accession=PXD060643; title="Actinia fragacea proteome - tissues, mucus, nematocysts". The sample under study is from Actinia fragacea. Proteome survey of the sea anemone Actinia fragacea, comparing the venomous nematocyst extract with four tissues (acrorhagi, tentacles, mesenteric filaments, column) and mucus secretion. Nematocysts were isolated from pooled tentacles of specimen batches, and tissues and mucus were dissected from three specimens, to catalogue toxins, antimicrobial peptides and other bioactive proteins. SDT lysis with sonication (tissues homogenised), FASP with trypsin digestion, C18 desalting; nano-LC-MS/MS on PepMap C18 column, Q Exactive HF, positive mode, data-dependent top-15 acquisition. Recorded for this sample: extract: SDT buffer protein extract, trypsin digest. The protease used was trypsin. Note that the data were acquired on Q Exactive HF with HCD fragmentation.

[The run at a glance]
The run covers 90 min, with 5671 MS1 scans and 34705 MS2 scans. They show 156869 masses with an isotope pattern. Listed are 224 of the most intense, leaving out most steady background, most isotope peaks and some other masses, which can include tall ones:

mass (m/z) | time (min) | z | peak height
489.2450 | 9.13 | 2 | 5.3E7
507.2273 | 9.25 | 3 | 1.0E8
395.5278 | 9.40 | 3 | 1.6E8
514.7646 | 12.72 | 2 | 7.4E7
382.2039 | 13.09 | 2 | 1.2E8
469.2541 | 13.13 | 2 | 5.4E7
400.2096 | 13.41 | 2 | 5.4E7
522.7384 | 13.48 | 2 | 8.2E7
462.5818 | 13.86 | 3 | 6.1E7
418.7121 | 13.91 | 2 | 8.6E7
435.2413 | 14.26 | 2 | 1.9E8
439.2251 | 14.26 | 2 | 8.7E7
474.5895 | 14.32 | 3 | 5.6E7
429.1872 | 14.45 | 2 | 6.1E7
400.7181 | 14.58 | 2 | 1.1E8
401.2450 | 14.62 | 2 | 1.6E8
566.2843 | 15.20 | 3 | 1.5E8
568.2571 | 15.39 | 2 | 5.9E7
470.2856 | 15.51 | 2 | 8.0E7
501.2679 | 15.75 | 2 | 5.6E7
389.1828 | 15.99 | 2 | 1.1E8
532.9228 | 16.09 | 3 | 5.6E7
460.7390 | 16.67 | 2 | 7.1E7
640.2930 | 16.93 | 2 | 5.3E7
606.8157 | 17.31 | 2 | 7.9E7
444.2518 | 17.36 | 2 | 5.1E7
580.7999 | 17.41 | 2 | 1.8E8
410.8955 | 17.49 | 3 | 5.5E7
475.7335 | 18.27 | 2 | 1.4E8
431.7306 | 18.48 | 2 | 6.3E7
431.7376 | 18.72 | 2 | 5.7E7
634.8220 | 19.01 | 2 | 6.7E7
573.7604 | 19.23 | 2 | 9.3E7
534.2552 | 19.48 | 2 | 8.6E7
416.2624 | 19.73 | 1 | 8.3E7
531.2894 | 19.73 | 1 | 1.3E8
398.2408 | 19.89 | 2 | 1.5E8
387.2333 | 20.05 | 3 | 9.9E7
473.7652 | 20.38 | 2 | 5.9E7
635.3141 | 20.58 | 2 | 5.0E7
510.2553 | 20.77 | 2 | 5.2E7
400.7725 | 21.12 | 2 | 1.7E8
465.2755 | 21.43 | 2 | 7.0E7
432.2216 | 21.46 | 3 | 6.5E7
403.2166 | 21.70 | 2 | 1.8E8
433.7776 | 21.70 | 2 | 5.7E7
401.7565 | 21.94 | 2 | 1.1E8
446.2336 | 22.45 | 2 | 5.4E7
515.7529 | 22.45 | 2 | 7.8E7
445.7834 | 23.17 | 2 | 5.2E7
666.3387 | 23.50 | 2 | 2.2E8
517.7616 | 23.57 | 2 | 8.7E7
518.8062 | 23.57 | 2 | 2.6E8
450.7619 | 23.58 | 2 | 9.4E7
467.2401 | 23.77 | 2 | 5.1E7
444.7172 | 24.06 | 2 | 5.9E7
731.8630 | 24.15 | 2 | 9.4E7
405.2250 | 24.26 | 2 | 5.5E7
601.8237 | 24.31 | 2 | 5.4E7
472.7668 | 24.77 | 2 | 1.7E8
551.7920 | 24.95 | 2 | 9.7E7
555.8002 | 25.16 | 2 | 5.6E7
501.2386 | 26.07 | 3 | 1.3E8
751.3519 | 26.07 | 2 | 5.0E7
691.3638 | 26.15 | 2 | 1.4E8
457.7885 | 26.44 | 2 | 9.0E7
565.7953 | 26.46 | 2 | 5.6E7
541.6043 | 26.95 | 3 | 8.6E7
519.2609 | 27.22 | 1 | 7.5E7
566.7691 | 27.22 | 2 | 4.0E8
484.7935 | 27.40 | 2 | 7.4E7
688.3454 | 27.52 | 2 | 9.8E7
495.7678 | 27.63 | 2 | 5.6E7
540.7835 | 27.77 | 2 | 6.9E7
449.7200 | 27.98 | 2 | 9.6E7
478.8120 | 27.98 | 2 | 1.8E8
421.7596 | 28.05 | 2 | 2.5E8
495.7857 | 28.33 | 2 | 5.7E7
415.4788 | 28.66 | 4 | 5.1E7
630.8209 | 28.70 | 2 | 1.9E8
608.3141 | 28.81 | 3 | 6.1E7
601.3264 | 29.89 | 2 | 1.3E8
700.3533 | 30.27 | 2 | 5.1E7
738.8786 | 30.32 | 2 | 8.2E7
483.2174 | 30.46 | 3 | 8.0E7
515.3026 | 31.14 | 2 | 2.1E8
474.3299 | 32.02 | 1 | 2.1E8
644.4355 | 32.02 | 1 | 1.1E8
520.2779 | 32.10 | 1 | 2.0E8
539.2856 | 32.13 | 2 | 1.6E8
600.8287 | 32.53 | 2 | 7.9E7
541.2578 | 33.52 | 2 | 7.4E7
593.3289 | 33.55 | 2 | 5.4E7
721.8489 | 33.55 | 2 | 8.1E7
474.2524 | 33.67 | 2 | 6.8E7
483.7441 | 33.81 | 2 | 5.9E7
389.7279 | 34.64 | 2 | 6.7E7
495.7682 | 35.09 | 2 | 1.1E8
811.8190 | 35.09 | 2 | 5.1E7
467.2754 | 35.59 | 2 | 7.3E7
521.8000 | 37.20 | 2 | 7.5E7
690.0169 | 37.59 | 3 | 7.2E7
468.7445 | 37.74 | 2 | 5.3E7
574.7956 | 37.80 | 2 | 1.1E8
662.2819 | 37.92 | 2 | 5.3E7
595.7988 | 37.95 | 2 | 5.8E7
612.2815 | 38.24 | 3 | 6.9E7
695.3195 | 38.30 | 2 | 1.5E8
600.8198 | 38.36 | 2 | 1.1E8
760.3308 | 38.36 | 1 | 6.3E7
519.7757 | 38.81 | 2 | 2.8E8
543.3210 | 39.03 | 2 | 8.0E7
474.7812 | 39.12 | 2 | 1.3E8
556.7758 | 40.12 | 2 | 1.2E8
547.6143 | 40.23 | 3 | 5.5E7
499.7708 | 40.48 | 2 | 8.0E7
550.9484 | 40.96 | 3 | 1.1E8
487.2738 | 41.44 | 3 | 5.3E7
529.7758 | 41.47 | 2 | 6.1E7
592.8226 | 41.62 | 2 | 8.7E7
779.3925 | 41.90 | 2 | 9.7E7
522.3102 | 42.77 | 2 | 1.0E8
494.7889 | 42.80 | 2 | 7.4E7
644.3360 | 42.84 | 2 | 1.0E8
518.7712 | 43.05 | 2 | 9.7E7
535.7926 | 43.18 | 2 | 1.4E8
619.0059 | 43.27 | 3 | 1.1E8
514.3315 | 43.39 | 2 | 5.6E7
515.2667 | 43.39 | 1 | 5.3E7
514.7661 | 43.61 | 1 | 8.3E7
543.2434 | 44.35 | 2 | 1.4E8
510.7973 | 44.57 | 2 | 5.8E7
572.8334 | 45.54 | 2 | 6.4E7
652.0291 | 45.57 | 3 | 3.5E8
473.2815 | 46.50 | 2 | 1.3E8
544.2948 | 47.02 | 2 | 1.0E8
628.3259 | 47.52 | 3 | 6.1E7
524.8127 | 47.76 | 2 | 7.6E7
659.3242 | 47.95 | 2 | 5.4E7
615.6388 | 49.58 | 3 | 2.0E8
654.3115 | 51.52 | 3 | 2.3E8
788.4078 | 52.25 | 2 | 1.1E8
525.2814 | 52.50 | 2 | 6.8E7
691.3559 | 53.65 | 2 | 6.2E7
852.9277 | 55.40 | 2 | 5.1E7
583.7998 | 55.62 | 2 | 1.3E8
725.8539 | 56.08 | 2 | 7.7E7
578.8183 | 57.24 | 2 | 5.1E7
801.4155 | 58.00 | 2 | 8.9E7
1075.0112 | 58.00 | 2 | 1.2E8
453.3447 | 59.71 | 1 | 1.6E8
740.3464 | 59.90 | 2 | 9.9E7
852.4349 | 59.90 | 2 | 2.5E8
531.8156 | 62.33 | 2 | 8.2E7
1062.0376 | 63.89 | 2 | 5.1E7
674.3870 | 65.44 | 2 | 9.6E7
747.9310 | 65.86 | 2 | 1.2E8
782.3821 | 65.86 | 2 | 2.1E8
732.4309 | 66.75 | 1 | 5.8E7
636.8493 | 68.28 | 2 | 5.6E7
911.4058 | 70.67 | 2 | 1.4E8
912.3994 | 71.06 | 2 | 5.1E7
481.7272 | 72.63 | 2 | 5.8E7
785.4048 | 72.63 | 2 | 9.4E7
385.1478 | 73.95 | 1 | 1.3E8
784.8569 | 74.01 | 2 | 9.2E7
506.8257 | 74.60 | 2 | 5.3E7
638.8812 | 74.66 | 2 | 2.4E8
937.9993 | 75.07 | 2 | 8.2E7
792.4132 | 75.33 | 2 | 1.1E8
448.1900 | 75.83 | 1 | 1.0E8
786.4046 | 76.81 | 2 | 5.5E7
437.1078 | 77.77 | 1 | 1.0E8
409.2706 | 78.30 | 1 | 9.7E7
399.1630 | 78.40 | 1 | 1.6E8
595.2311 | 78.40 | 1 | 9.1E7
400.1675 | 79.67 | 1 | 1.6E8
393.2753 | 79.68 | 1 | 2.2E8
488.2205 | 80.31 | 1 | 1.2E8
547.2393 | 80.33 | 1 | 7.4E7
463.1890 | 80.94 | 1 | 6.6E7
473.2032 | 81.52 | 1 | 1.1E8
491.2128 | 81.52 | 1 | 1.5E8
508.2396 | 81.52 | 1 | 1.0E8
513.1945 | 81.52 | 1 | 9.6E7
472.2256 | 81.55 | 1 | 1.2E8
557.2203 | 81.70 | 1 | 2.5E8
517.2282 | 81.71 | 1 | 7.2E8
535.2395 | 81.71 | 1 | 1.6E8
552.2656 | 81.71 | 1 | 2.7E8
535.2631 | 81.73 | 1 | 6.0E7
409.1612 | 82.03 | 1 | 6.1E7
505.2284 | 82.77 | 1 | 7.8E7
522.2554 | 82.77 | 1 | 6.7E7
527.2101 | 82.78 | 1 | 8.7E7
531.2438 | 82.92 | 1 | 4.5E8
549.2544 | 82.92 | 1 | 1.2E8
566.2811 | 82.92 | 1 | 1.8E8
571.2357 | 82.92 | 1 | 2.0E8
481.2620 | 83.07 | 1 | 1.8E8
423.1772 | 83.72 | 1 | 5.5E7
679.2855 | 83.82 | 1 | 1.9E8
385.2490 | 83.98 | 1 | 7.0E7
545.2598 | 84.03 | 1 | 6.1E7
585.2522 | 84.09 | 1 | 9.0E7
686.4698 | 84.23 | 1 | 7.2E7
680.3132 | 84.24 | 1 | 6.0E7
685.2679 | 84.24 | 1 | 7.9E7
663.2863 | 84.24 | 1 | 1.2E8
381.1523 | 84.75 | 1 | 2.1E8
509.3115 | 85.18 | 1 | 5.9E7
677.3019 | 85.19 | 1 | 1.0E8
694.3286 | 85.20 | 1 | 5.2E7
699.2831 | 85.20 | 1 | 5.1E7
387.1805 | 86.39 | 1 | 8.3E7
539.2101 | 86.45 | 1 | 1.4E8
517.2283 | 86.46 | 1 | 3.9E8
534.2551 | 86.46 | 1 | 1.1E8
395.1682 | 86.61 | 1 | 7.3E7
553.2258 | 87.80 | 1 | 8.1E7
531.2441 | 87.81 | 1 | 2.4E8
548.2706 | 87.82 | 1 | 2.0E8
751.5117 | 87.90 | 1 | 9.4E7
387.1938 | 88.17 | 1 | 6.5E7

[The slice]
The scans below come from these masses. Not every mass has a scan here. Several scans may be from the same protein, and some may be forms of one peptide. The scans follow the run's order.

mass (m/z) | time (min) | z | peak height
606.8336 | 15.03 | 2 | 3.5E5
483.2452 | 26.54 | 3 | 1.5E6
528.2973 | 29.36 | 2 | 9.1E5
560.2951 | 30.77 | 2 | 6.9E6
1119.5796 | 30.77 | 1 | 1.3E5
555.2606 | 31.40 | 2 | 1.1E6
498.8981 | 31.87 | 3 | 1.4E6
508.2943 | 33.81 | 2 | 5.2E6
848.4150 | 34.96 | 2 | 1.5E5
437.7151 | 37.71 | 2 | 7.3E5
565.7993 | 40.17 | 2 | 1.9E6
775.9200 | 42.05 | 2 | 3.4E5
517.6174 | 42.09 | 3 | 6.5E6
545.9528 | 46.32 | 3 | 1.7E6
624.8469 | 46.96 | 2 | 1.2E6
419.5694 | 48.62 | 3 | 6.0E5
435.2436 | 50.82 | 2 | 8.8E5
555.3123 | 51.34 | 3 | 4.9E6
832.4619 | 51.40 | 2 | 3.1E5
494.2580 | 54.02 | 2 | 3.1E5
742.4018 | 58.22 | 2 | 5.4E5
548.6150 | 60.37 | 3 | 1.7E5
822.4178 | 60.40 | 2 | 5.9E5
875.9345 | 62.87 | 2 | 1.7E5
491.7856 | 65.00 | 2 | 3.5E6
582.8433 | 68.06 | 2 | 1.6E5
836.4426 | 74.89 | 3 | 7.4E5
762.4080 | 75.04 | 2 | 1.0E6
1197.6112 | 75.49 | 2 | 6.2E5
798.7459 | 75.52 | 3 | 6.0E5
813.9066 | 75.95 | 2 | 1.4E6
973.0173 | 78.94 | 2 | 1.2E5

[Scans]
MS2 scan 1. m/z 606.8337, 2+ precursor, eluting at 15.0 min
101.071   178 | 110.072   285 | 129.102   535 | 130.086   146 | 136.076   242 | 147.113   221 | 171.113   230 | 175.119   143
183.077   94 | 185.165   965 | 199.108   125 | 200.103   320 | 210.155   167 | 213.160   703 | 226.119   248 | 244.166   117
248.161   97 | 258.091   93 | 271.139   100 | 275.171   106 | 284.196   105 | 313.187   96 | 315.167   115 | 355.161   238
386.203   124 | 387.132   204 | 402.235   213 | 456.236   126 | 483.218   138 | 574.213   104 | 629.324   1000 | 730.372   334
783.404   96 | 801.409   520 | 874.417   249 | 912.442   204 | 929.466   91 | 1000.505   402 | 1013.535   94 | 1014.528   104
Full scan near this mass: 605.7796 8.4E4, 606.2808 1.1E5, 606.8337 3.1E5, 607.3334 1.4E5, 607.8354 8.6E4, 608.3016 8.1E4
Top hit: VLAQATPQEQK
Match probability: 99%
Marked peaks:
mz,ion
147.113,y_1 +K
275.171,y_2 +Q
629.324,y_5 +PQE
315.167,y_5++
730.372,y_6 +T
801.409,y_7 +A
929.466,y_8 +Q
1000.505,y_9 +A
213.160,b_2 +VL
284.196,b_3 +A
129.102,y_1-H2O
130.086,y_1-NH3
386.203,y_3-H2O
783.404,y_7-H2O
912.442,y_8-NH3
456.236,y_8-H2O++
185.165,a_2
171.113,int(TP-CO)
199.108,int(TP)
200.103,int(AQ)
226.119,int(PQ)
271.139,int(AQA)
313.187,int(LAQ)
355.161,int(PQE)
483.218,int(PQEQ)
101.071,immonium Q

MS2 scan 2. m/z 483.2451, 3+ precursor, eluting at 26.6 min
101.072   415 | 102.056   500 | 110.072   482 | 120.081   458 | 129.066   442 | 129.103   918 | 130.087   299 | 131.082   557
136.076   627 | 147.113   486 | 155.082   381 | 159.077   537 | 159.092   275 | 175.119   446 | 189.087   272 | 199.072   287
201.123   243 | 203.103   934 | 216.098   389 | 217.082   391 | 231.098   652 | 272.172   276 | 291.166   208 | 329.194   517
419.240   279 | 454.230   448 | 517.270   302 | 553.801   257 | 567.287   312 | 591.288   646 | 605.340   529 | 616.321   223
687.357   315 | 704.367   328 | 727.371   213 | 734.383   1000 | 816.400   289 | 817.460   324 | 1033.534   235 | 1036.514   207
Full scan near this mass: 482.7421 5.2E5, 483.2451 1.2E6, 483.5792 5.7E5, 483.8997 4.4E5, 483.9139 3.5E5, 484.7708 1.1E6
Top hit: TTTQSIEVEPNTK
Match probability: 65%
Marked peaks:
mz,ion
147.113,y_1 +K
687.357,y_6
816.400,y_7 +E
203.103,b_2 +TT
129.103,y_1-H2O
130.087,y_1-NH3
101.072,immonium Q
102.056,immonium E

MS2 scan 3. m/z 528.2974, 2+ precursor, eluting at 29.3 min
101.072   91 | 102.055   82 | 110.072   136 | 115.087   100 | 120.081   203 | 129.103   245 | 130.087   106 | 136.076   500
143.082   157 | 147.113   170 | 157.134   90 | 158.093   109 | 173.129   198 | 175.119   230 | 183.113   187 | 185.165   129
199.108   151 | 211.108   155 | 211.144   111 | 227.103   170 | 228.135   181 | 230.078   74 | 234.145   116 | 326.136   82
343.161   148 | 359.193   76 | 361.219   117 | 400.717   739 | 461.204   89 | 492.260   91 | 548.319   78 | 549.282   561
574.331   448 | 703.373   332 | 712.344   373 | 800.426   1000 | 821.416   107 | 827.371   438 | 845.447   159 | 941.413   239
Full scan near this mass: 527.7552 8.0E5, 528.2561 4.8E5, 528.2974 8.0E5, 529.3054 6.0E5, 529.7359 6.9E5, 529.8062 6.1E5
Top hit: AALPEGITQR
Match probability: 99%
Marked peaks:
mz,ion
175.119,y_1 +R
574.331,y_5
703.373,y_6 +E
800.426,y_7 +P
400.717,y_7++
143.082,b_2 +AA
158.093,y_1-NH3
115.087,a_2
101.072,immonium Q
102.055,immonium E

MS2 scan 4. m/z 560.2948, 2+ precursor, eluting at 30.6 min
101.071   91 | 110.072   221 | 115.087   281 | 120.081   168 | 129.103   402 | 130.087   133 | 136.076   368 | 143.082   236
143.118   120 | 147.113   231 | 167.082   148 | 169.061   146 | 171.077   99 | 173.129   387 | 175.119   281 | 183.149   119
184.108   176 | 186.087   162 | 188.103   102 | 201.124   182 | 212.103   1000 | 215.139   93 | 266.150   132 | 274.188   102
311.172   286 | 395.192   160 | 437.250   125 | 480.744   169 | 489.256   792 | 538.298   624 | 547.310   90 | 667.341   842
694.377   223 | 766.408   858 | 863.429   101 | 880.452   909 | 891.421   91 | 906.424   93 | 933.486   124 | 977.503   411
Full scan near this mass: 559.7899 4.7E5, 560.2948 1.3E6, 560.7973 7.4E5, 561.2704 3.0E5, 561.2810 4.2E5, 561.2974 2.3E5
Top hit: AAPNVETYVR
Match probability: 99%
Marked peaks:
mz,ion
175.119,y_1 +R
274.188,y_2 +V
437.250,y_3 +Y
538.298,y_4 +T
667.341,y_5 +E
766.408,y_6 +V
880.452,y_7 +N
977.503,y_8 +P
489.256,y_8++
143.082,b_2 +AA
863.429,y_7-NH3
480.744,y_8-NH3++
115.087,a_2
184.108,int(PN-CO)
212.103,int(PN)
311.172,int(PNV)
136.076,immonium Y

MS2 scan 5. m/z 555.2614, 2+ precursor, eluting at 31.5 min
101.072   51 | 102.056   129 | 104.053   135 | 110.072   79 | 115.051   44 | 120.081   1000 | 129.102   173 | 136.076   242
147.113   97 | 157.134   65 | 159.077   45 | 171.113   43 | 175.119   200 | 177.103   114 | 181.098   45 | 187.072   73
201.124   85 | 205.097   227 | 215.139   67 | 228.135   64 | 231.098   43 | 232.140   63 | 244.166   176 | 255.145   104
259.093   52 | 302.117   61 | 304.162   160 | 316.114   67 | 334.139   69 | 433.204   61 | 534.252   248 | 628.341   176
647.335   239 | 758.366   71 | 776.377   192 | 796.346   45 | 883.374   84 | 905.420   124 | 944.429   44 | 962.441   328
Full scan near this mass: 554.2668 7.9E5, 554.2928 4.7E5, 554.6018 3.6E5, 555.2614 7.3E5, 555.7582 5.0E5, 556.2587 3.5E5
Top hit: FGEELTEER
Match probability: 99%
Marked peaks:
mz,ion
175.119,y_1 +R
304.162,y_2 +E
433.204,y_3 +E
534.252,y_4 +T
647.335,y_5 +L
776.377,y_6 +E
905.420,y_7 +E
962.441,y_8 +G
205.097,b_2 +FG
334.139,b_3 +E
758.366,y_6-H2O
944.429,y_8-H2O
177.103,a_2
159.077,int(GE-CO)
187.072,int(GE)
215.139,int(LT)
231.098,int(TE)
259.093,int(EE)
316.114,int(GEE)
102.056,immonium E
120.081,immonium F

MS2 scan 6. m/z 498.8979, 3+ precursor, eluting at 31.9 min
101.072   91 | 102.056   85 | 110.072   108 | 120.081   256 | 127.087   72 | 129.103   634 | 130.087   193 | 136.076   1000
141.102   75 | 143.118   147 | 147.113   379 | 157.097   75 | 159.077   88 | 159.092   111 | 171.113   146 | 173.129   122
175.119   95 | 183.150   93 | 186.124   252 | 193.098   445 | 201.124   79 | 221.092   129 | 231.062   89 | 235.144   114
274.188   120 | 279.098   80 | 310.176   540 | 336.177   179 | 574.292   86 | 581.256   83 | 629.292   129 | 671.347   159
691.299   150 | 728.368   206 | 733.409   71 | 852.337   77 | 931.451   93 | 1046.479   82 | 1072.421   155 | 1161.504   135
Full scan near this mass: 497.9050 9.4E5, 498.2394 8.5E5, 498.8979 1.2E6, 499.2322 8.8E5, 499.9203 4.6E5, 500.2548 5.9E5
Top hit: IGYDDSSKGFDYK
Match probability: 99%
Marked peaks:
mz,ion
147.113,y_1 +K
310.176,y_2 +Y
629.292,y_5 +GFD
931.451,y_8 +SSK
1046.479,y_9 +D
1161.504,y_10 +D
581.256,y_10++
691.299,y_12++ +GY
171.113,b_2 +IG
129.103,y_1-H2O
130.087,y_1-NH3
143.118,a_2
186.124,int(KG)
193.098,int(GY-CO)
221.092,int(GY)
231.062,int(DD)
279.098,int(YD)
120.081,immonium F
136.076,immonium Y

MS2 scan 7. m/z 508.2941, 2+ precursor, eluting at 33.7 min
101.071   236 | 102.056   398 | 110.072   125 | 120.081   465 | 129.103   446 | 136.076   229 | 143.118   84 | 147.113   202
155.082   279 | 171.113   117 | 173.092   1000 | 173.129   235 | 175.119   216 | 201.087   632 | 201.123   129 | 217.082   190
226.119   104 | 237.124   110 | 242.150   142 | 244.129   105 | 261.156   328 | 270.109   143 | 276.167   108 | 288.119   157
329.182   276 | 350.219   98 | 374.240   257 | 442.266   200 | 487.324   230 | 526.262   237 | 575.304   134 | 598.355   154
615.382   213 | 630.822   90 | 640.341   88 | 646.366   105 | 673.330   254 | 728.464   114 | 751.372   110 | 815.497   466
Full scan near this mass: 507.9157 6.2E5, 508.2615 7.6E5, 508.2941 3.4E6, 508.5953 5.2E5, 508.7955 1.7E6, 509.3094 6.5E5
Top hit: AESLQLLNK
Match probability: 99%
Marked peaks:
mz,ion
147.113,y_1 +K
261.156,y_2 +N
374.240,y_3 +L
487.324,y_4 +L
615.382,y_5 +Q
728.464,y_6 +L
815.497,y_7 +S
201.087,b_2 +AE
288.119,b_3 +S
129.103,y_1-H2O
244.129,y_2-NH3
598.355,y_5-NH3
270.109,b_3-H2O
173.092,a_2
173.129,int(SL-CO)
201.123,int(SL)
217.082,int(ES)
242.150,int(LQ)
329.182,int(SLQ)
442.266,int(SLQL)
101.071,immonium Q
102.056,immonium E

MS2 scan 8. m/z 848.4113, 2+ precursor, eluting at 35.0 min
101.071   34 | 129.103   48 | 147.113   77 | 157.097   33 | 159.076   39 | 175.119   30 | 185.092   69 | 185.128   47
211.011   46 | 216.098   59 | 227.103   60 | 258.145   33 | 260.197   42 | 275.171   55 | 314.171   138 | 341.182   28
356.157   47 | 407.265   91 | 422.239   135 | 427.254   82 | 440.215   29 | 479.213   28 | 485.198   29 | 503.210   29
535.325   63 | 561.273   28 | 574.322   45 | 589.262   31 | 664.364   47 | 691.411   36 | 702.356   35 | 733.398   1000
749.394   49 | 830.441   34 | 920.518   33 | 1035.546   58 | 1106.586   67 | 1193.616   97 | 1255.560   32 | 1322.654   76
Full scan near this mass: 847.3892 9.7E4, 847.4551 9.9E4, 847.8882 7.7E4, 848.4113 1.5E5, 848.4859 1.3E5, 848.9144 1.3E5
Top hit: TGSQESADTQANVFIK
Match probability: 99%
Marked peaks:
mz,ion
147.113,y_1 +K
260.197,y_2 +I
407.265,y_3 +F
691.411,y_6 +ANV
920.518,y_8 +TQ
1035.546,y_9 +D
1106.586,y_10 +A
1193.616,y_11 +S
1322.654,y_12 +E
159.076,b_2 +TG
503.210,b_5 +SQE
129.103,y_1-H2O
356.157,b_4-H2O
485.198,b_5-H2O
101.071,immonium Q

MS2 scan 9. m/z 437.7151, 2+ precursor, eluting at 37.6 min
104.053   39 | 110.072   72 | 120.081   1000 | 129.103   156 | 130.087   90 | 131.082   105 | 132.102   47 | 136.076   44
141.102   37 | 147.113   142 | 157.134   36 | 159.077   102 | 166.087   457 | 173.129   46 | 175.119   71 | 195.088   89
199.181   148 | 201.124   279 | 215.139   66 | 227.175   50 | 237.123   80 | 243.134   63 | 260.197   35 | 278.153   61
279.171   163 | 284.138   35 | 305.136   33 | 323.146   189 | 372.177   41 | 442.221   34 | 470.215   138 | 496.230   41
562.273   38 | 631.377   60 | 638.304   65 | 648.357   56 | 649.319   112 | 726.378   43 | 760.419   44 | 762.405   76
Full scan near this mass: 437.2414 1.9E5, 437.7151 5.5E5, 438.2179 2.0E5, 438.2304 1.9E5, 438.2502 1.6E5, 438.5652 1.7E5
Top hit: GHQFPAAF
Match probability: 99%
Marked peaks:
mz,ion
166.087,y_1 +F
237.123,y_2 +A
195.088,b_2 +GH
323.146,b_3 +Q
470.215,b_4 +F
284.138,b_5++ +P
638.304,b_6 +A
305.136,b_3-H2O
442.221,a_4
110.072,immonium H
120.081,immonium F

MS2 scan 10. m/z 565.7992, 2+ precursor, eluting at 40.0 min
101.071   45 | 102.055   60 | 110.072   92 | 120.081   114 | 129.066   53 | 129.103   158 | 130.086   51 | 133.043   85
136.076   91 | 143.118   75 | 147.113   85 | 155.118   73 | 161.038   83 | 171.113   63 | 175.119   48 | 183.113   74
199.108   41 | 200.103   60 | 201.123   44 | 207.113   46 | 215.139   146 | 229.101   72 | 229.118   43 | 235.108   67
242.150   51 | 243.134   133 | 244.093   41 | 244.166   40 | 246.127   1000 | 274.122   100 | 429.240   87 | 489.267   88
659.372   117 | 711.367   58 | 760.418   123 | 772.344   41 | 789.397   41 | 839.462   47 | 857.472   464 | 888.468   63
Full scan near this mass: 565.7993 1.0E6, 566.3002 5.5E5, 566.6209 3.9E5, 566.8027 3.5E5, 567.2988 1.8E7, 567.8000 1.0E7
Top hit: C[Carbamidomethyl]IPTGLGGLN[Deamidated]K
Match probability: 95%
Marked peaks:
mz,ion
147.113,y_1 +K
489.267,y_5
659.372,y_7 +GL
760.418,y_8 +T
857.472,y_9 +P
429.240,y_9++
274.122,b_2 +C[Carbamidomethyl]I
129.103,y_1-H2O
130.086,y_1-NH3
839.462,y_9-H2O
133.043,a_1
246.127,a_2
143.118,int(GL-CO)
171.113,int(GL)
199.108,int(PT)
201.123,int(LN[Deamidated]-CO)
229.118,int(LN[Deamidated])

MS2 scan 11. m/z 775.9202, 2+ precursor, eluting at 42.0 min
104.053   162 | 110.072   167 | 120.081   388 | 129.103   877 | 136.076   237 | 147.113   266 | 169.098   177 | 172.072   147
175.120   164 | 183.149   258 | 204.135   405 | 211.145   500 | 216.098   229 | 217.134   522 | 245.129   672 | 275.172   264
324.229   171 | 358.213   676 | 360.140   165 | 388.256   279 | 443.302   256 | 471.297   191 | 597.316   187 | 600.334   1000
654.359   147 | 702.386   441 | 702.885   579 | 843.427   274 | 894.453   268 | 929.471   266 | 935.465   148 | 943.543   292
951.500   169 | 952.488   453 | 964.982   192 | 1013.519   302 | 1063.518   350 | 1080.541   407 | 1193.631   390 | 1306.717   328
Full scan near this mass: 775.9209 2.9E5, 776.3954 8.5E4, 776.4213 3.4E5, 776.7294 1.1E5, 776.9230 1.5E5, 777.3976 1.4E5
Top hit: FPLIQNTHPDLAGK
Match probability: 99%
Marked peaks:
mz,ion
147.113,y_1 +K
204.135,y_2 +G
275.172,y_3 +A
388.256,y_4 +L
600.334,y_6 +PD
952.488,y_9 +NTH
1080.541,y_10 +Q
1193.631,y_11 +I
597.316,y_11++
1306.717,y_12 +L
702.386,y_13++ +P
245.129,b_2 +FP
358.213,b_3 +L
471.297,b_4 +I
951.500,b_8
129.103,y_1-H2O
935.465,y_9-NH3
1063.518,y_10-NH3
217.134,a_2
443.302,a_4
183.149,int(PL-CO)
211.145,int(PL)
216.098,int(NT)
324.229,int(PLI)
110.072,immonium H
120.081,immonium F
702.885,y_13++ isotope

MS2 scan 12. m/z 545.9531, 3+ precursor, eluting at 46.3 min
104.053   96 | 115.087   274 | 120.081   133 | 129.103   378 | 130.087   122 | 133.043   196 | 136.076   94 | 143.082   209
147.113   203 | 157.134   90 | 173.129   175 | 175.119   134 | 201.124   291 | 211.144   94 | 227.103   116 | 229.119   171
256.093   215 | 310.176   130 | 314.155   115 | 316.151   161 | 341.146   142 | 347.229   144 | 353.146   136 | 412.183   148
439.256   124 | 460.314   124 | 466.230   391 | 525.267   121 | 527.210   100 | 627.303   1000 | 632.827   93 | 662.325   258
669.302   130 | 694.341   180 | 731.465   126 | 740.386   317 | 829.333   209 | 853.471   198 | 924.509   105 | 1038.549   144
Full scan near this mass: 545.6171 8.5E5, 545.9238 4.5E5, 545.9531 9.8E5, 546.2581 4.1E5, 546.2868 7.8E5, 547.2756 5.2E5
Top hit: LKDMC[Carbamidomethyl]ADAGTIISLK
Match probability: 90%
Marked peaks:
mz,ion
147.113,y_1 +K
347.229,y_3 +SL
460.314,y_4 +I
731.465,y_7 +GTI
129.103,y_1-H2O
130.087,y_1-NH3
104.053,immonium M
133.043,immonium C(cam)

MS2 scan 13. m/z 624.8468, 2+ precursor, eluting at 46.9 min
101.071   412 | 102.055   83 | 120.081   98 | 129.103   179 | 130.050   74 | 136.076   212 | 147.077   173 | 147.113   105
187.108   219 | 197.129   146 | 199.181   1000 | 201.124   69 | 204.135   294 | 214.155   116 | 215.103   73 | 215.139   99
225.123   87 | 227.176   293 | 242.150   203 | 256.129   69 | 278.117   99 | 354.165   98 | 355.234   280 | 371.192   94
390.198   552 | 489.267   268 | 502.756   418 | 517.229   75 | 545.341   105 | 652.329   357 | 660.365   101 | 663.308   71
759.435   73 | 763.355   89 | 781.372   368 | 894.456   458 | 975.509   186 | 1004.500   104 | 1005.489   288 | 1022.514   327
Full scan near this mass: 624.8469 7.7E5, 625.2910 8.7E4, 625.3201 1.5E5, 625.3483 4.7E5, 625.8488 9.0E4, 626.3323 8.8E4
Top hit: LIQLEYVGEGK
Match probability: 99%
Marked peaks:
mz,ion
147.113,y_1 +K
204.135,y_2 +G
390.198,y_4 +GE
489.267,y_5 +V
652.329,y_6 +Y
781.372,y_7 +E
894.456,y_8 +L
1022.514,y_9 +Q
227.176,b_2 +LI
355.234,b_3 +Q
129.103,y_1-H2O
187.108,y_2-NH3
763.355,y_7-H2O
1004.500,y_9-H2O
1005.489,y_9-NH3
502.756,y_9-H2O++
199.181,a_2
214.155,int(IQ-CO)
242.150,int(IQ)
371.192,int(QLE)
101.071,immonium Q
102.055,immonium E
136.076,immonium Y

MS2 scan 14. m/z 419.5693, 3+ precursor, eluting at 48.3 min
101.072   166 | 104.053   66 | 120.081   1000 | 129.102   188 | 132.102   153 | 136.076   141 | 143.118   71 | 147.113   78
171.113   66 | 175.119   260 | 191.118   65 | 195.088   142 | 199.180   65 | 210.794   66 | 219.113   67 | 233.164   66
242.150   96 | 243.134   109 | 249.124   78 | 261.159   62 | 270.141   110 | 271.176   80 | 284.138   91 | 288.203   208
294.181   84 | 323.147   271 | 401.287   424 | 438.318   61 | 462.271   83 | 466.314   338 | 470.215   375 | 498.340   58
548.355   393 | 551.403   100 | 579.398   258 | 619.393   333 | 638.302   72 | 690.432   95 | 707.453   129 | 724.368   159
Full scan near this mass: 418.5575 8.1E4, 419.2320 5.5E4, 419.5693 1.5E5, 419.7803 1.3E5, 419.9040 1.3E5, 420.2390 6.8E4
Compared with scan 9, the neutral mass is about 382.27 Da heavier. Shared peaks include scan 9's b_2, b_3, b_4, b_5++ and b_6. Moved by the same mass: that scan's y_1 to 548.355 (y_4 here), y_2 to 619.393 (y_5 here).
Top hit: GHQFPAAFLIR
Match probability: 99%
Marked peaks:
mz,ion
175.119,y_1 +R
288.203,y_2 +I
401.287,y_3 +L
548.355,y_4 +F
619.393,y_5 +A
690.432,y_6 +A
195.088,b_2 +GH
323.147,b_3 +Q
470.215,b_4 +F
284.138,b_5++ +P
638.302,b_6 +A
271.176,y_2-NH3
191.118,int(AF-CO)
219.113,int(AF)
233.164,int(FL-CO)
261.159,int(FL)
101.072,immonium Q
120.081,immonium F

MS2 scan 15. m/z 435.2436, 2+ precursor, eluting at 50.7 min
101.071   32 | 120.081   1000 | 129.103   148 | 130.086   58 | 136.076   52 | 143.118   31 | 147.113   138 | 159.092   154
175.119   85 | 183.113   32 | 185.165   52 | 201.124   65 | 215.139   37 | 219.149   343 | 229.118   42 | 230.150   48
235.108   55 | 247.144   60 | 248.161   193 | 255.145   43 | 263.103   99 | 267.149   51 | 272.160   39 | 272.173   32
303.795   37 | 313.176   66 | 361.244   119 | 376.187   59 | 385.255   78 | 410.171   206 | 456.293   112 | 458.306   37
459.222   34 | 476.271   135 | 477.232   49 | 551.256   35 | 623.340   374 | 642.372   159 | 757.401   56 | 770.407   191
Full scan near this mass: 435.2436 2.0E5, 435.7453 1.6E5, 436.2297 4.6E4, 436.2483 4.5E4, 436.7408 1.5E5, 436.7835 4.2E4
Top hit: VFFDLTK
Match probability: 99%
Marked peaks:
mz,ion
147.113,y_1 +K
248.161,y_2 +T
361.244,y_3 +L
476.271,y_4 +D
623.340,y_5 +F
770.407,y_6 +F
247.144,b_2 +VF
129.103,y_1-H2O
130.086,y_1-NH3
230.150,y_2-H2O
219.149,a_2
201.124,int(DL-CO)
215.139,int(LT)
229.118,int(DL)
235.108,int(FD-CO)
263.103,int(FD)
376.187,int(FDL)
410.171,int(FFD)
477.232,int(FDLT)
120.081,immonium F

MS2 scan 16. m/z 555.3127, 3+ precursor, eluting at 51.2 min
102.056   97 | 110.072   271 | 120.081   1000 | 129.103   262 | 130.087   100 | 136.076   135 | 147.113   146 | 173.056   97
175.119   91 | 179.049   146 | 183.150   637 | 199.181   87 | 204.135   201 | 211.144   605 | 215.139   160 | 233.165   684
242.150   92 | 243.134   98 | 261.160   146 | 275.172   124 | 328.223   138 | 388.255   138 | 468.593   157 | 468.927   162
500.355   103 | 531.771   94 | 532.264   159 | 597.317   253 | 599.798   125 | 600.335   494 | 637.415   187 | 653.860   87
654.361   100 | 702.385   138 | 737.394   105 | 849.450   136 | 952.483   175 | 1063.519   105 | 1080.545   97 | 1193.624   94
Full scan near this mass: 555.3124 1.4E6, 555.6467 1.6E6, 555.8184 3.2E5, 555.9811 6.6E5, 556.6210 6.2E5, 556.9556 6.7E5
Compared with scan 11, this peptide measures about 113.09 Da heavier. Shared peaks include scan 11's y_3, y_4, y_6, y_9, y_10, y_11, y_11++ and y_13++.
Top hit: LFPLIQNTHPDLAGK
Match probability: 99%
Marked peaks:
mz,ion
147.113,y_1 +K
204.135,y_2 +G
275.172,y_3 +A
388.255,y_4 +L
600.335,y_6 +PD
737.394,y_7 +H
952.483,y_9 +NT
1080.545,y_10 +Q
1193.624,y_11 +I
597.317,y_11++
653.860,y_12++ +L
702.385,y_13++ +P
468.593,y_13+++
261.160,b_2 +LF
129.103,y_1-H2O
130.087,y_1-NH3
1063.519,y_10-NH3
531.771,y_10-H2O++
532.264,y_10-NH3++
233.165,a_2
183.150,int(PL-CO)
211.144,int(PL)
242.150,int(IQ)
110.072,immonium H
120.081,immonium F
468.927,y_13+++ isotope
654.361,y_12++ isotope

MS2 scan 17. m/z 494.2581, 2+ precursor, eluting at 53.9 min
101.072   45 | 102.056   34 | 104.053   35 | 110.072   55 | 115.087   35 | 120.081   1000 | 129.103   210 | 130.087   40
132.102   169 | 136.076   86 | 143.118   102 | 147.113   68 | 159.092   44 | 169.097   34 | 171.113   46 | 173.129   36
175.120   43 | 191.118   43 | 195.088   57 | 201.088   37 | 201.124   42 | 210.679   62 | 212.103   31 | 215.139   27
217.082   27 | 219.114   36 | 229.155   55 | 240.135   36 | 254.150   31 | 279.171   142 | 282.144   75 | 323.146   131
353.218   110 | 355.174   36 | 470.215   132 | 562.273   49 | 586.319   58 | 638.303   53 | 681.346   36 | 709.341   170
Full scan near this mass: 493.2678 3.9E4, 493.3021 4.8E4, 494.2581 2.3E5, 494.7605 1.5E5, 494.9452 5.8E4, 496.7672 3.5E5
Compared with scan 9, this peptide measures about 113.09 Da heavier. The peaks in common include scan 9's b_2, b_3, b_4 and b_6. Shifted by that mass: that scan's y_1 to 279.171 (y_2 here).
Top hit: GHQFPAAFL
Match probability: 99%
Marked peaks:
mz,ion
132.102,y_1 +L
279.171,y_2 +F
195.088,b_2 +GH
323.146,b_3 +Q
470.215,b_4 +F
638.303,b_6 +PA
709.341,b_7 +A
355.174,b_7++
681.346,a_7
169.097,int(PA)
191.118,int(AF-CO)
219.114,int(AF)
240.135,int(PAA)
101.072,immonium Q
110.072,immonium H
120.081,immonium F

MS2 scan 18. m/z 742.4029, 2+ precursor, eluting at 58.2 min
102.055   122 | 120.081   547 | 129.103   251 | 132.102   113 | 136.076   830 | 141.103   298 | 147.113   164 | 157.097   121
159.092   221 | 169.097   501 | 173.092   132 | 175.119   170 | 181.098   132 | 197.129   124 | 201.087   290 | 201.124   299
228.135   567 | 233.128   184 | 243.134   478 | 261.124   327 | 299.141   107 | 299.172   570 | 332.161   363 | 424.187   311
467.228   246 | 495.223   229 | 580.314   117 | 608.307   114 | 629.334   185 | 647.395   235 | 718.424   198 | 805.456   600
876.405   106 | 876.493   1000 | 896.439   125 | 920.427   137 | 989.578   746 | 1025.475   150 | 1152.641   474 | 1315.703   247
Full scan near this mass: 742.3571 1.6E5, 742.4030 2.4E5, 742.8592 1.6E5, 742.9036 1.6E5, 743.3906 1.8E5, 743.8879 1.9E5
Top hit: APYYLASAPVLYR
Match probability: 99%
Marked peaks:
mz,ion
175.119,y_1 +R
718.424,y_6
805.456,y_7 +S
876.493,y_8 +A
989.578,y_9 +L
1152.641,y_10 +Y
1315.703,y_11 +Y
169.097,b_2 +AP
332.161,b_3 +Y
495.223,b_4 +Y
608.307,b_5 +L
141.103,a_2
467.228,a_4
580.314,a_5
197.129,int(PV)
233.128,int(PY-CO)
261.124,int(PY)
424.187,int(PYY)
136.076,immonium Y

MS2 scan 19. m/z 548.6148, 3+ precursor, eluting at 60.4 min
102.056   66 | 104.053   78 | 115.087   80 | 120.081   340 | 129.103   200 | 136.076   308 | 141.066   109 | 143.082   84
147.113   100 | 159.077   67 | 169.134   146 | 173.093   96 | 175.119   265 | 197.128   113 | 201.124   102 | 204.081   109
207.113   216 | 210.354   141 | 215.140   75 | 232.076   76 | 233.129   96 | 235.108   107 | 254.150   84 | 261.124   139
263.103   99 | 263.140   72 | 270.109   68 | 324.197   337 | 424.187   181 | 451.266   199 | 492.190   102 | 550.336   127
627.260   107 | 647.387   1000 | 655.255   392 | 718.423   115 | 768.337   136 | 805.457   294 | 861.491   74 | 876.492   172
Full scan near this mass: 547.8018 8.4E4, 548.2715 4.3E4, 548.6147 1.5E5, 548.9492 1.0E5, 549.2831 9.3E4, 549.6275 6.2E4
Against scan 18, the neutral mass is about 160.03 Da heavier. Shared peaks include scan 18's y_1, y_6, y_7 and y_8. Shifted by that mass: that scan's b_3 to 492.190 (b_4 here), b_4 to 655.255 (b_5 here), b_5 to 768.337 (b_6 here).
Top hit: C[Carbamidomethyl]APYYLASAPVLYR
Match probability: 99%
Marked peaks:
mz,ion
175.119,y_1 +R
451.266,y_3 +LY
550.336,y_4 +V
647.387,y_5 +P
324.197,y_5++
718.423,y_6 +A
805.457,y_7 +S
876.492,y_8 +A
232.076,b_2 +C[Carbamidomethyl]A
492.190,b_4 +PY
655.255,b_5 +Y
768.337,b_6 +L
204.081,a_2
627.260,a_5
141.066,int(AS-H2O)
159.077,int(AS)
169.134,int(PV-CO)
197.128,int(PV)
233.129,int(PY-CO)
261.124,int(PY)
424.187,int(PYY)
136.076,immonium Y

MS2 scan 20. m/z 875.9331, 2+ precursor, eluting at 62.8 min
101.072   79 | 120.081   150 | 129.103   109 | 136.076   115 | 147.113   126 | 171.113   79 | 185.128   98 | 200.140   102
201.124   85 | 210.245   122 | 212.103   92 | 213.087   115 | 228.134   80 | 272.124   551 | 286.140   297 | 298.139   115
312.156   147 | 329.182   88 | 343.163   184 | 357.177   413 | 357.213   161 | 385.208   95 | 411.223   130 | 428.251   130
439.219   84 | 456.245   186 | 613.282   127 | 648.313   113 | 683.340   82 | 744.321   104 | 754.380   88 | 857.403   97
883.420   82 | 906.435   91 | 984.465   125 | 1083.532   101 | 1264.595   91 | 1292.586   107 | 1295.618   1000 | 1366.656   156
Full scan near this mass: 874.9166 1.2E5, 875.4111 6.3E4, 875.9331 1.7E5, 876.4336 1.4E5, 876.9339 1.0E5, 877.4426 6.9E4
Top hit: VGDLAPDVTEAMLYEK
Match probability: 99%
Marked peaks:
mz,ion
147.113,y_1 +K
439.219,y_3 +YE
683.340,y_5 +ML
754.380,y_6 +A
883.420,y_7 +E
984.465,y_8 +T
1083.532,y_9 +V
1295.618,y_11 +PD
648.313,y_11++
1366.656,y_12 +A
272.124,b_3 +VGD
385.208,b_4 +L
456.245,b_5 +A
129.103,a_2
357.213,a_4
428.251,a_5
185.128,int(LA)
201.124,int(VT)
213.087,int(PD)
286.140,int(GDL)
312.156,int(PDV)
357.177,int(GDLA)
613.282,int(PDVTEA)
136.076,immonium Y

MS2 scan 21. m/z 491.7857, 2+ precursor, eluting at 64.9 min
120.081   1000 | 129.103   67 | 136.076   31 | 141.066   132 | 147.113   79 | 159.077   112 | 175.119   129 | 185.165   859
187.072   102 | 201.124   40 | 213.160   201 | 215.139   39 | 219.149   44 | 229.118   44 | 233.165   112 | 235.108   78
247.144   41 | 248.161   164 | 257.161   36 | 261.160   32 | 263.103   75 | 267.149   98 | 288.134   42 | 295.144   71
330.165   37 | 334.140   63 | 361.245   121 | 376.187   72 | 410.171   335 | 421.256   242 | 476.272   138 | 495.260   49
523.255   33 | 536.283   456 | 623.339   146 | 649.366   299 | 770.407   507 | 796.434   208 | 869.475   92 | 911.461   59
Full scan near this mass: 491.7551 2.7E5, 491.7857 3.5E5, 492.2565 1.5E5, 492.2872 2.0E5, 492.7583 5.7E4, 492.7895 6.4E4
Compared with scan 15, this peptide measures about 113.08 Da heavier. Recurring here: scan 15's y_1, y_2, y_3, y_4, y_5 and y_6.
Top hit: LVFFDLTK
Match probability: 99%
Marked peaks:
mz,ion
147.113,y_1 +K
248.161,y_2 +T
361.245,y_3 +L
476.272,y_4 +D
623.339,y_5 +F
770.407,y_6 +F
869.475,y_7 +V
213.160,b_2 +LV
129.103,y_1-H2O
185.165,a_2
201.124,int(DL-CO)
215.139,int(LT)
219.149,int(VF-CO)
229.118,int(DL)
235.108,int(FD-CO)
247.144,int(VF)
263.103,int(FD)
267.149,int(FF-CO)
295.144,int(FF)
330.165,int(DLT)
376.187,int(FDL)
410.171,int(FFD)
523.255,int(FFDL)
120.081,immonium F

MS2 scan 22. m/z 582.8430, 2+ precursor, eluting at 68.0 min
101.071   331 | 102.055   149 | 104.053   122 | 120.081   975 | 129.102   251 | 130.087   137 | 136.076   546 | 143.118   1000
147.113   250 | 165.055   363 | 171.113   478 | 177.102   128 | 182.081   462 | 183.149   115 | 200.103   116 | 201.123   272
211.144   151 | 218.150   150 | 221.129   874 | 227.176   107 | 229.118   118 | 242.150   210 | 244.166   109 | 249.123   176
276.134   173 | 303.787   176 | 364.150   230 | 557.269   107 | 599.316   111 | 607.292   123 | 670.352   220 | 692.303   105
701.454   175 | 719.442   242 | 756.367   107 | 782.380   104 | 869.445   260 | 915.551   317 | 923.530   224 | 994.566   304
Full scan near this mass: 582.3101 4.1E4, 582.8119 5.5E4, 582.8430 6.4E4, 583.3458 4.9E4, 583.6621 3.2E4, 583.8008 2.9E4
Top hit: AVAGFFQILAK
Match probability: 99%
Marked peaks:
mz,ion
147.113,y_1 +K
218.150,y_2 +A
719.442,y_6
923.530,y_8 +GF
994.566,y_9 +A
171.113,b_2 +AV
242.150,b_3 +A
129.102,y_1-H2O
130.087,y_1-NH3
201.123,y_2-NH3
143.118,a_2
227.176,int(IL)
276.134,int(FQ)
101.071,immonium Q
120.081,immonium F

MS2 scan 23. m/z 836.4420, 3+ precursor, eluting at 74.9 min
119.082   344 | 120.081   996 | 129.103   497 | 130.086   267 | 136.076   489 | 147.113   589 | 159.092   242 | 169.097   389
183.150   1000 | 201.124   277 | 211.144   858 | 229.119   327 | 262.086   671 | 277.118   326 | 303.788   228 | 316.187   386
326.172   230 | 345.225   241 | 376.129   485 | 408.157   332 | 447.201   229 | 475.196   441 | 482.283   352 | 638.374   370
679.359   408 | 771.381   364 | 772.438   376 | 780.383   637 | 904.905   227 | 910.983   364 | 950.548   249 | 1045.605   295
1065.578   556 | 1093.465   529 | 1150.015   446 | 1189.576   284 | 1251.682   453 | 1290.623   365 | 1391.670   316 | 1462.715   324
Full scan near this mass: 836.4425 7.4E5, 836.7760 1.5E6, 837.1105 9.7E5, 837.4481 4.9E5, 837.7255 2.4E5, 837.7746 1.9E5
Top hit: TC[Carbamidomethyl]NVLVALEQQSVDIAQGVHLGR
Match probability: 90%
Marked peaks:
mz,ion
345.225,y_3 +LGR
482.283,y_4 +H
638.374,y_6 +GV
950.548,y_9 +IAQ
1065.578,y_10 +D
1251.682,y_12 +SV
910.983,y_17++
262.086,b_2 +TC[Carbamidomethyl]
376.129,b_3 +N
475.196,b_4 +V
447.201,a_4

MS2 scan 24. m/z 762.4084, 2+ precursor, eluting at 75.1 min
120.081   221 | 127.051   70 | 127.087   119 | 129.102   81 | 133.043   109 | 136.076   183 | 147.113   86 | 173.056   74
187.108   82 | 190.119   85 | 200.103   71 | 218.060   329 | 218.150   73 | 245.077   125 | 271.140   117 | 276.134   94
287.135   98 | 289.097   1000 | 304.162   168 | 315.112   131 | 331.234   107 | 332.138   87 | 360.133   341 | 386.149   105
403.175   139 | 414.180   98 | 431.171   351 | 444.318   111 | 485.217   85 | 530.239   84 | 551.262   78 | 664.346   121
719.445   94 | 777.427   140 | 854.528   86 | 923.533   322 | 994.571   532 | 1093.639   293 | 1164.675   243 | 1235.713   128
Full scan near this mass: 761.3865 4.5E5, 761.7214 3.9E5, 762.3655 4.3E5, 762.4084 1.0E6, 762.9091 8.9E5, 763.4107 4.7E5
Relative to scan 22, this peptide measures about 359.13 Da heavier. The peaks in common include scan 22's y_1, y_2, y_6, y_8 and y_9. Moved by the same mass: scan 22's b_2 to 530.239 (b_6 here).
Top hit: C[Carbamidomethyl]GAAAVAGFFQILAK
Match probability: 99%
Marked peaks:
mz,ion
147.113,y_1 +K
218.150,y_2 +A
331.234,y_3 +L
444.318,y_4 +I
719.445,y_6 +FQ
923.533,y_8 +GF
994.571,y_9 +A
1093.639,y_10 +V
1164.675,y_11 +A
1235.713,y_12 +A
218.060,b_2 +C[Carbamidomethyl]G
289.097,b_3 +A
360.133,b_4 +A
431.171,b_5 +A
530.239,b_6 +V
129.102,y_1-H2O
133.043,a_1
332.138,a_4
403.175,a_5
200.103,int(GAA)
271.140,int(GAAA)
276.134,int(FQ)
120.081,immonium F

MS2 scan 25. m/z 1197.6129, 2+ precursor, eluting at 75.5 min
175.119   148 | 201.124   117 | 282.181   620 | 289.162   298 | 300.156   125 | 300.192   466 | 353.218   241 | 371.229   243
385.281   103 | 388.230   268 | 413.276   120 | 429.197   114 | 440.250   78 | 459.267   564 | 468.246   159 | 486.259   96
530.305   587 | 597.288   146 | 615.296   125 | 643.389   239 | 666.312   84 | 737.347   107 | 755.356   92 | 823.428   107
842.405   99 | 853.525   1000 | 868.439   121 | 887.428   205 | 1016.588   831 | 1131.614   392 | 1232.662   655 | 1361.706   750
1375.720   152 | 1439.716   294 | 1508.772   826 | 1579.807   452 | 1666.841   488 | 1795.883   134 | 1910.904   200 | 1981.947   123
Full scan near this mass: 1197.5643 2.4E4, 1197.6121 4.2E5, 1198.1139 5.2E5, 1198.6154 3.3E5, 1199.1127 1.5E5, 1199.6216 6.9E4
Top hit: ISVLADESAFETDYPLLAAVNR
Match probability: 99%
Marked peaks:
mz,ion
175.119,y_1 +R
289.162,y_2 +N
388.230,y_3 +V
459.267,y_4 +A
530.305,y_5 +A
643.389,y_6 +L
853.525,y_8 +PL
1016.588,y_9 +Y
1131.614,y_10 +D
1232.662,y_11 +T
1361.706,y_12 +E
1508.772,y_13 +F
1579.807,y_14 +A
1666.841,y_15 +S
1795.883,y_16 +E
1910.904,y_17 +D
1981.947,y_18 +A
201.124,b_2 +IS
300.192,b_3 +V
413.276,b_4 +L
282.181,b_3-H2O
868.439,b_9-H2O
385.281,a_4
300.156,int(LAD)
371.229,int(SVLA)
429.197,int(LADE)

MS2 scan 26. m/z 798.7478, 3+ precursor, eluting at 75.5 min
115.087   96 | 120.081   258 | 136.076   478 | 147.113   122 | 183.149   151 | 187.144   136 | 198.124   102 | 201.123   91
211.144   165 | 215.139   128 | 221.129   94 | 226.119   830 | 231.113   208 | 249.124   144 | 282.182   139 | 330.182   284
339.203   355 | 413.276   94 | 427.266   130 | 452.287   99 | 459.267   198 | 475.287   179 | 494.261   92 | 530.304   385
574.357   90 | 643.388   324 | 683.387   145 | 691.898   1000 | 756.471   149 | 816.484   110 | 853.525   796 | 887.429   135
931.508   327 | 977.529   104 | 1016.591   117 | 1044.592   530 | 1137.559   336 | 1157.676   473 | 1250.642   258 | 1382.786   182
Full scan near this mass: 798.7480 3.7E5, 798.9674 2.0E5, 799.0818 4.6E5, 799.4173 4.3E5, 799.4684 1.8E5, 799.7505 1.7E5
Same neutral mass as scan 25, in a different charge state and at about the same time. Shared peaks include scan 25's b_2, b_4, y_4, y_5, y_6, y_8 and y_9.
Top hit: ISVLADESAFETDYPLLAAVNR
Match probability: 90%
Marked peaks:
mz,ion
459.267,y_4
530.304,y_5 +A
643.388,y_6 +L
756.471,y_7 +L
853.525,y_8 +P
427.266,y_8++
1016.591,y_9 +Y
201.123,b_2 +IS
413.276,b_4 +VL
282.182,b_3-H2O
120.081,immonium F
136.076,immonium Y
Likely interfering peptide: ITPQIIDELVSQIK (2+), giving y_1 147.113, b_2 215.139, y_4 475.287, y_5 574.357, y_7 816.484, y_8 931.508, y_9 1044.592, y_10 1157.676, y_12 1382.786

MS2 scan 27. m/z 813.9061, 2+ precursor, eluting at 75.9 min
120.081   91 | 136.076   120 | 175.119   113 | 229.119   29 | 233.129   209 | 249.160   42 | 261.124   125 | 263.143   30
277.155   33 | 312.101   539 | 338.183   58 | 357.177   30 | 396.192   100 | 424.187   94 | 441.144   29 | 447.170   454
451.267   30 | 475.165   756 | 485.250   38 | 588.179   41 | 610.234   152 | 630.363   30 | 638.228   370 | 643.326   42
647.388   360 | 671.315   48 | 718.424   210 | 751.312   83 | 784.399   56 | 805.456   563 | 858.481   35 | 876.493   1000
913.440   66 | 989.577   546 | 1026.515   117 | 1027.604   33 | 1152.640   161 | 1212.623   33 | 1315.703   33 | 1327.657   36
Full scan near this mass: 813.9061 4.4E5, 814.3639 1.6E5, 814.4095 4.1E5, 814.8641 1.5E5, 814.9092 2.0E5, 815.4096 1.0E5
Against scan 19, the neutral mass is about 17.02 Da lighter. Recurring here: that scan's y_1, y_3, y_5, y_6, y_7 and y_8. Moved by the same mass: scan 19's b_4 to 475.165, b_5 to 638.228, b_6 to 751.312.
Top hit: C[Pyro-carbamidomethyl]APYYLASAPVLYR
Match probability: 70%
Marked peaks:
mz,ion
175.119,y_1 +R
338.183,y_2 +Y
451.267,y_3 +L
647.388,y_5 +PV
718.424,y_6 +A
805.456,y_7 +S
876.493,y_8 +A
989.577,y_9 +L
1152.640,y_10 +Y
1315.703,y_11 +Y
312.101,b_3 +C[Pyro-carbamidomethyl]AP
475.165,b_4 +Y
638.228,b_5 +Y
751.312,b_6 +L
630.363,y_5-NH3
858.481,y_8-H2O
447.170,a_4
610.234,a_5
233.129,int(PY-CO)
249.160,int(YL-CO)
261.124,int(PY)
277.155,int(YL)
424.187,int(PYY)
136.076,immonium Y

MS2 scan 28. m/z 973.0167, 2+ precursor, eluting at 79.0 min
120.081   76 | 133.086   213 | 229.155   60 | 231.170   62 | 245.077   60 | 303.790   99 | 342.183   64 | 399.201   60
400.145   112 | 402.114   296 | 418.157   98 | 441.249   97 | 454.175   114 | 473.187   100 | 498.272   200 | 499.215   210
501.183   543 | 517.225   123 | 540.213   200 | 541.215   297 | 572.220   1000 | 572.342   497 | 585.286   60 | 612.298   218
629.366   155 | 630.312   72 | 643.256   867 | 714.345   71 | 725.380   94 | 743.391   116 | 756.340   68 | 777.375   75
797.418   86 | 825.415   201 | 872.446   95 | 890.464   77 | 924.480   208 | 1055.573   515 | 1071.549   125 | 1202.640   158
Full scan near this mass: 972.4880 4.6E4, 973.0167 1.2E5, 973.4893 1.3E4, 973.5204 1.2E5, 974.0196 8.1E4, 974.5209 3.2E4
Top hit: SAGSDVLLFPLSEGPPFVI
Match probability: 90%
Marked peaks:
mz,ion
231.170,y_2 +VI
572.342,y_5 +PPF
629.366,y_6 +G
1055.573,y_10
1202.640,y_11 +F
418.157,b_5
517.225,b_6 +V
630.312,b_7 +L
743.391,b_8 +L
890.464,b_9 +F
400.145,b_5-H2O
499.215,b_6-H2O
612.298,b_7-H2O
725.380,b_8-H2O
872.446,b_9-H2O
342.183,int(PPF)
399.201,int(GPPF)
441.249,int(PPFV)
120.081,immonium F

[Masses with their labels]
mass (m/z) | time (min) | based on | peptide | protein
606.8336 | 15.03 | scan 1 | VLAQATPQEQK | Polyadenylate-binding protein (A0A6P8H2S9)
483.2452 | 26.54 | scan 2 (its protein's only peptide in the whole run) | TTTQSIEVEPNTK (uncertain) | Uncharacterized protein LOC116286909 (A0A6P8H9E7), if the peptide is right (rests on one peptide)
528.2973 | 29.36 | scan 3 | AALPEGITQR | Cephalotoxin-like protein (A0A6P8IP28)
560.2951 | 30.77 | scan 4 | AAPNVETYVR | Aminopeptidase W07G4.4 (A0A6P8IMG4)
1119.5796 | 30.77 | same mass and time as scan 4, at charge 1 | AAPNVETYVR | Aminopeptidase W07G4.4 (A0A6P8IMG4)
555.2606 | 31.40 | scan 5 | FGEELTEER | Polyadenylate-binding protein (A0A6P8H2S9)
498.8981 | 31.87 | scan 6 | IGYDDSSKGFDYK | S-adenosylmethionine synthase (A0A6P8IT70)
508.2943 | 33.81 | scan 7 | AESLQLLNK | Choline transporter-like protein (A0A6P8J2K5)
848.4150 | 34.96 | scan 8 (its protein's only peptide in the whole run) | TGSQESADTQANVFIK | Uncharacterized protein LOC116292758 (A0A6P8HTF7) (rests on one peptide)
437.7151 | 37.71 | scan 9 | GHQFPAAF | Aminopeptidase W07G4.4 (A0A6P8IMG4)
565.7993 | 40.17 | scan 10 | C[Carbamidomethyl]IPTGLGGLN[Deamidated]K | Choline transporter-like protein (A0A6P8J2K5)
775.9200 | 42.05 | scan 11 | FPLIQNTHPDLAGK | Polyadenylate-binding protein (A0A6P8H2S9)
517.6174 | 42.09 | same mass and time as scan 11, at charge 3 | FPLIQNTHPDLAGK | Polyadenylate-binding protein (A0A6P8H2S9)
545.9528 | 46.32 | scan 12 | LKDMC[Carbamidomethyl]ADAGTIISLK | Polyadenylate-binding protein (A0A6P8H2S9)
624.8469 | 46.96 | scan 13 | LIQLEYVGEGK | Aminopeptidase W07G4.4 (A0A6P8IMG4)
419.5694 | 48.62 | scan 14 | GHQFPAAFLIR | Aminopeptidase W07G4.4 (A0A6P8IMG4)
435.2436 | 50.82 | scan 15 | VFFDLTK | Choline transporter-like protein (A0A6P8J2K5)
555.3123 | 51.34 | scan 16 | LFPLIQNTHPDLAGK | Polyadenylate-binding protein (A0A6P8H2S9)
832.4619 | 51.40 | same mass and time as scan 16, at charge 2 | LFPLIQNTHPDLAGK | Polyadenylate-binding protein (A0A6P8H2S9)
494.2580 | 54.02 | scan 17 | GHQFPAAFL | Aminopeptidase W07G4.4 (A0A6P8IMG4)
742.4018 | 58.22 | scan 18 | APYYLASAPVLYR | Choline transporter-like protein (A0A6P8J2K5)
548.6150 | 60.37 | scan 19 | C[Carbamidomethyl]APYYLASAPVLYR | Choline transporter-like protein (A0A6P8J2K5)
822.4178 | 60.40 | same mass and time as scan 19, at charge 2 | C[Carbamidomethyl]APYYLASAPVLYR | Choline transporter-like protein (A0A6P8J2K5)
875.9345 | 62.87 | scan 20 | VGDLAPDVTEAMLYEK | Polyadenylate-binding protein (A0A6P8H2S9)
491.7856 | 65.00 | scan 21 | LVFFDLTK | Choline transporter-like protein (A0A6P8J2K5)
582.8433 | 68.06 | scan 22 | AVAGFFQILAK | Aminopeptidase W07G4.4 (A0A6P8IMG4)
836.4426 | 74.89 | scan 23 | TC[Carbamidomethyl]NVLVALEQQSVDIAQGVHLGR | S-adenosylmethionine synthase (A0A6P8IT70)
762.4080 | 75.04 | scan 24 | C[Carbamidomethyl]GAAAVAGFFQILAK | Aminopeptidase W07G4.4 (A0A6P8IMG4)
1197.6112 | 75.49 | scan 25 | ISVLADESAFETDYPLLAAVNR | Aminopeptidase W07G4.4 (A0A6P8IMG4)
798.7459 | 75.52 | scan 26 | ISVLADESAFETDYPLLAAVNR | Aminopeptidase W07G4.4 (A0A6P8IMG4)
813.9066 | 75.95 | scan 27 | C[Pyro-carbamidomethyl]APYYLASAPVLYR (uncertain) | Choline transporter-like protein (A0A6P8J2K5), if the peptide is right
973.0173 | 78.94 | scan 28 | SAGSDVLLFPLSEGPPFVI | Aminopeptidase W07G4.4 (A0A6P8IMG4)

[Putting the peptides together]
- Scans 1, 5, 11, 12, 16 and 20: 6 peptides of Polyadenylate-binding protein (LOC116287372, A0A6P8H2S9, Actinia tenebrosa). These scans cover residues 16-31, 200-223, 542-552 and 559-573 of its 622 residues.
- Scans 4, 9, 13, 14, 17, 22, 24, 25, 26 and 28: 9 peptides of Aminopeptidase W07G4.4 (LOC116302420, A0A6P8IMG4, Actinia tenebrosa). These scans cover residues 55-73, 190-199, 209-230, 242-252, 287-301 and 454-464 of its 514 residues.
- Scans 6 and 23: 2 peptides of S-adenosylmethionine synthase (LOC116303936, A0A6P8IT70, Actinia tenebrosa). These scans cover residues 83-118 of its 387 residues.
- Scans 7, 10, 15, 18, 19 and 21: 6 peptides of Choline transporter-like protein (LOC116308009, A0A6P8J2K5, Actinia tenebrosa). These scans cover residues 12-20, 94-101 and 164-188 of its 716 residues. Scan 27 may belong here too.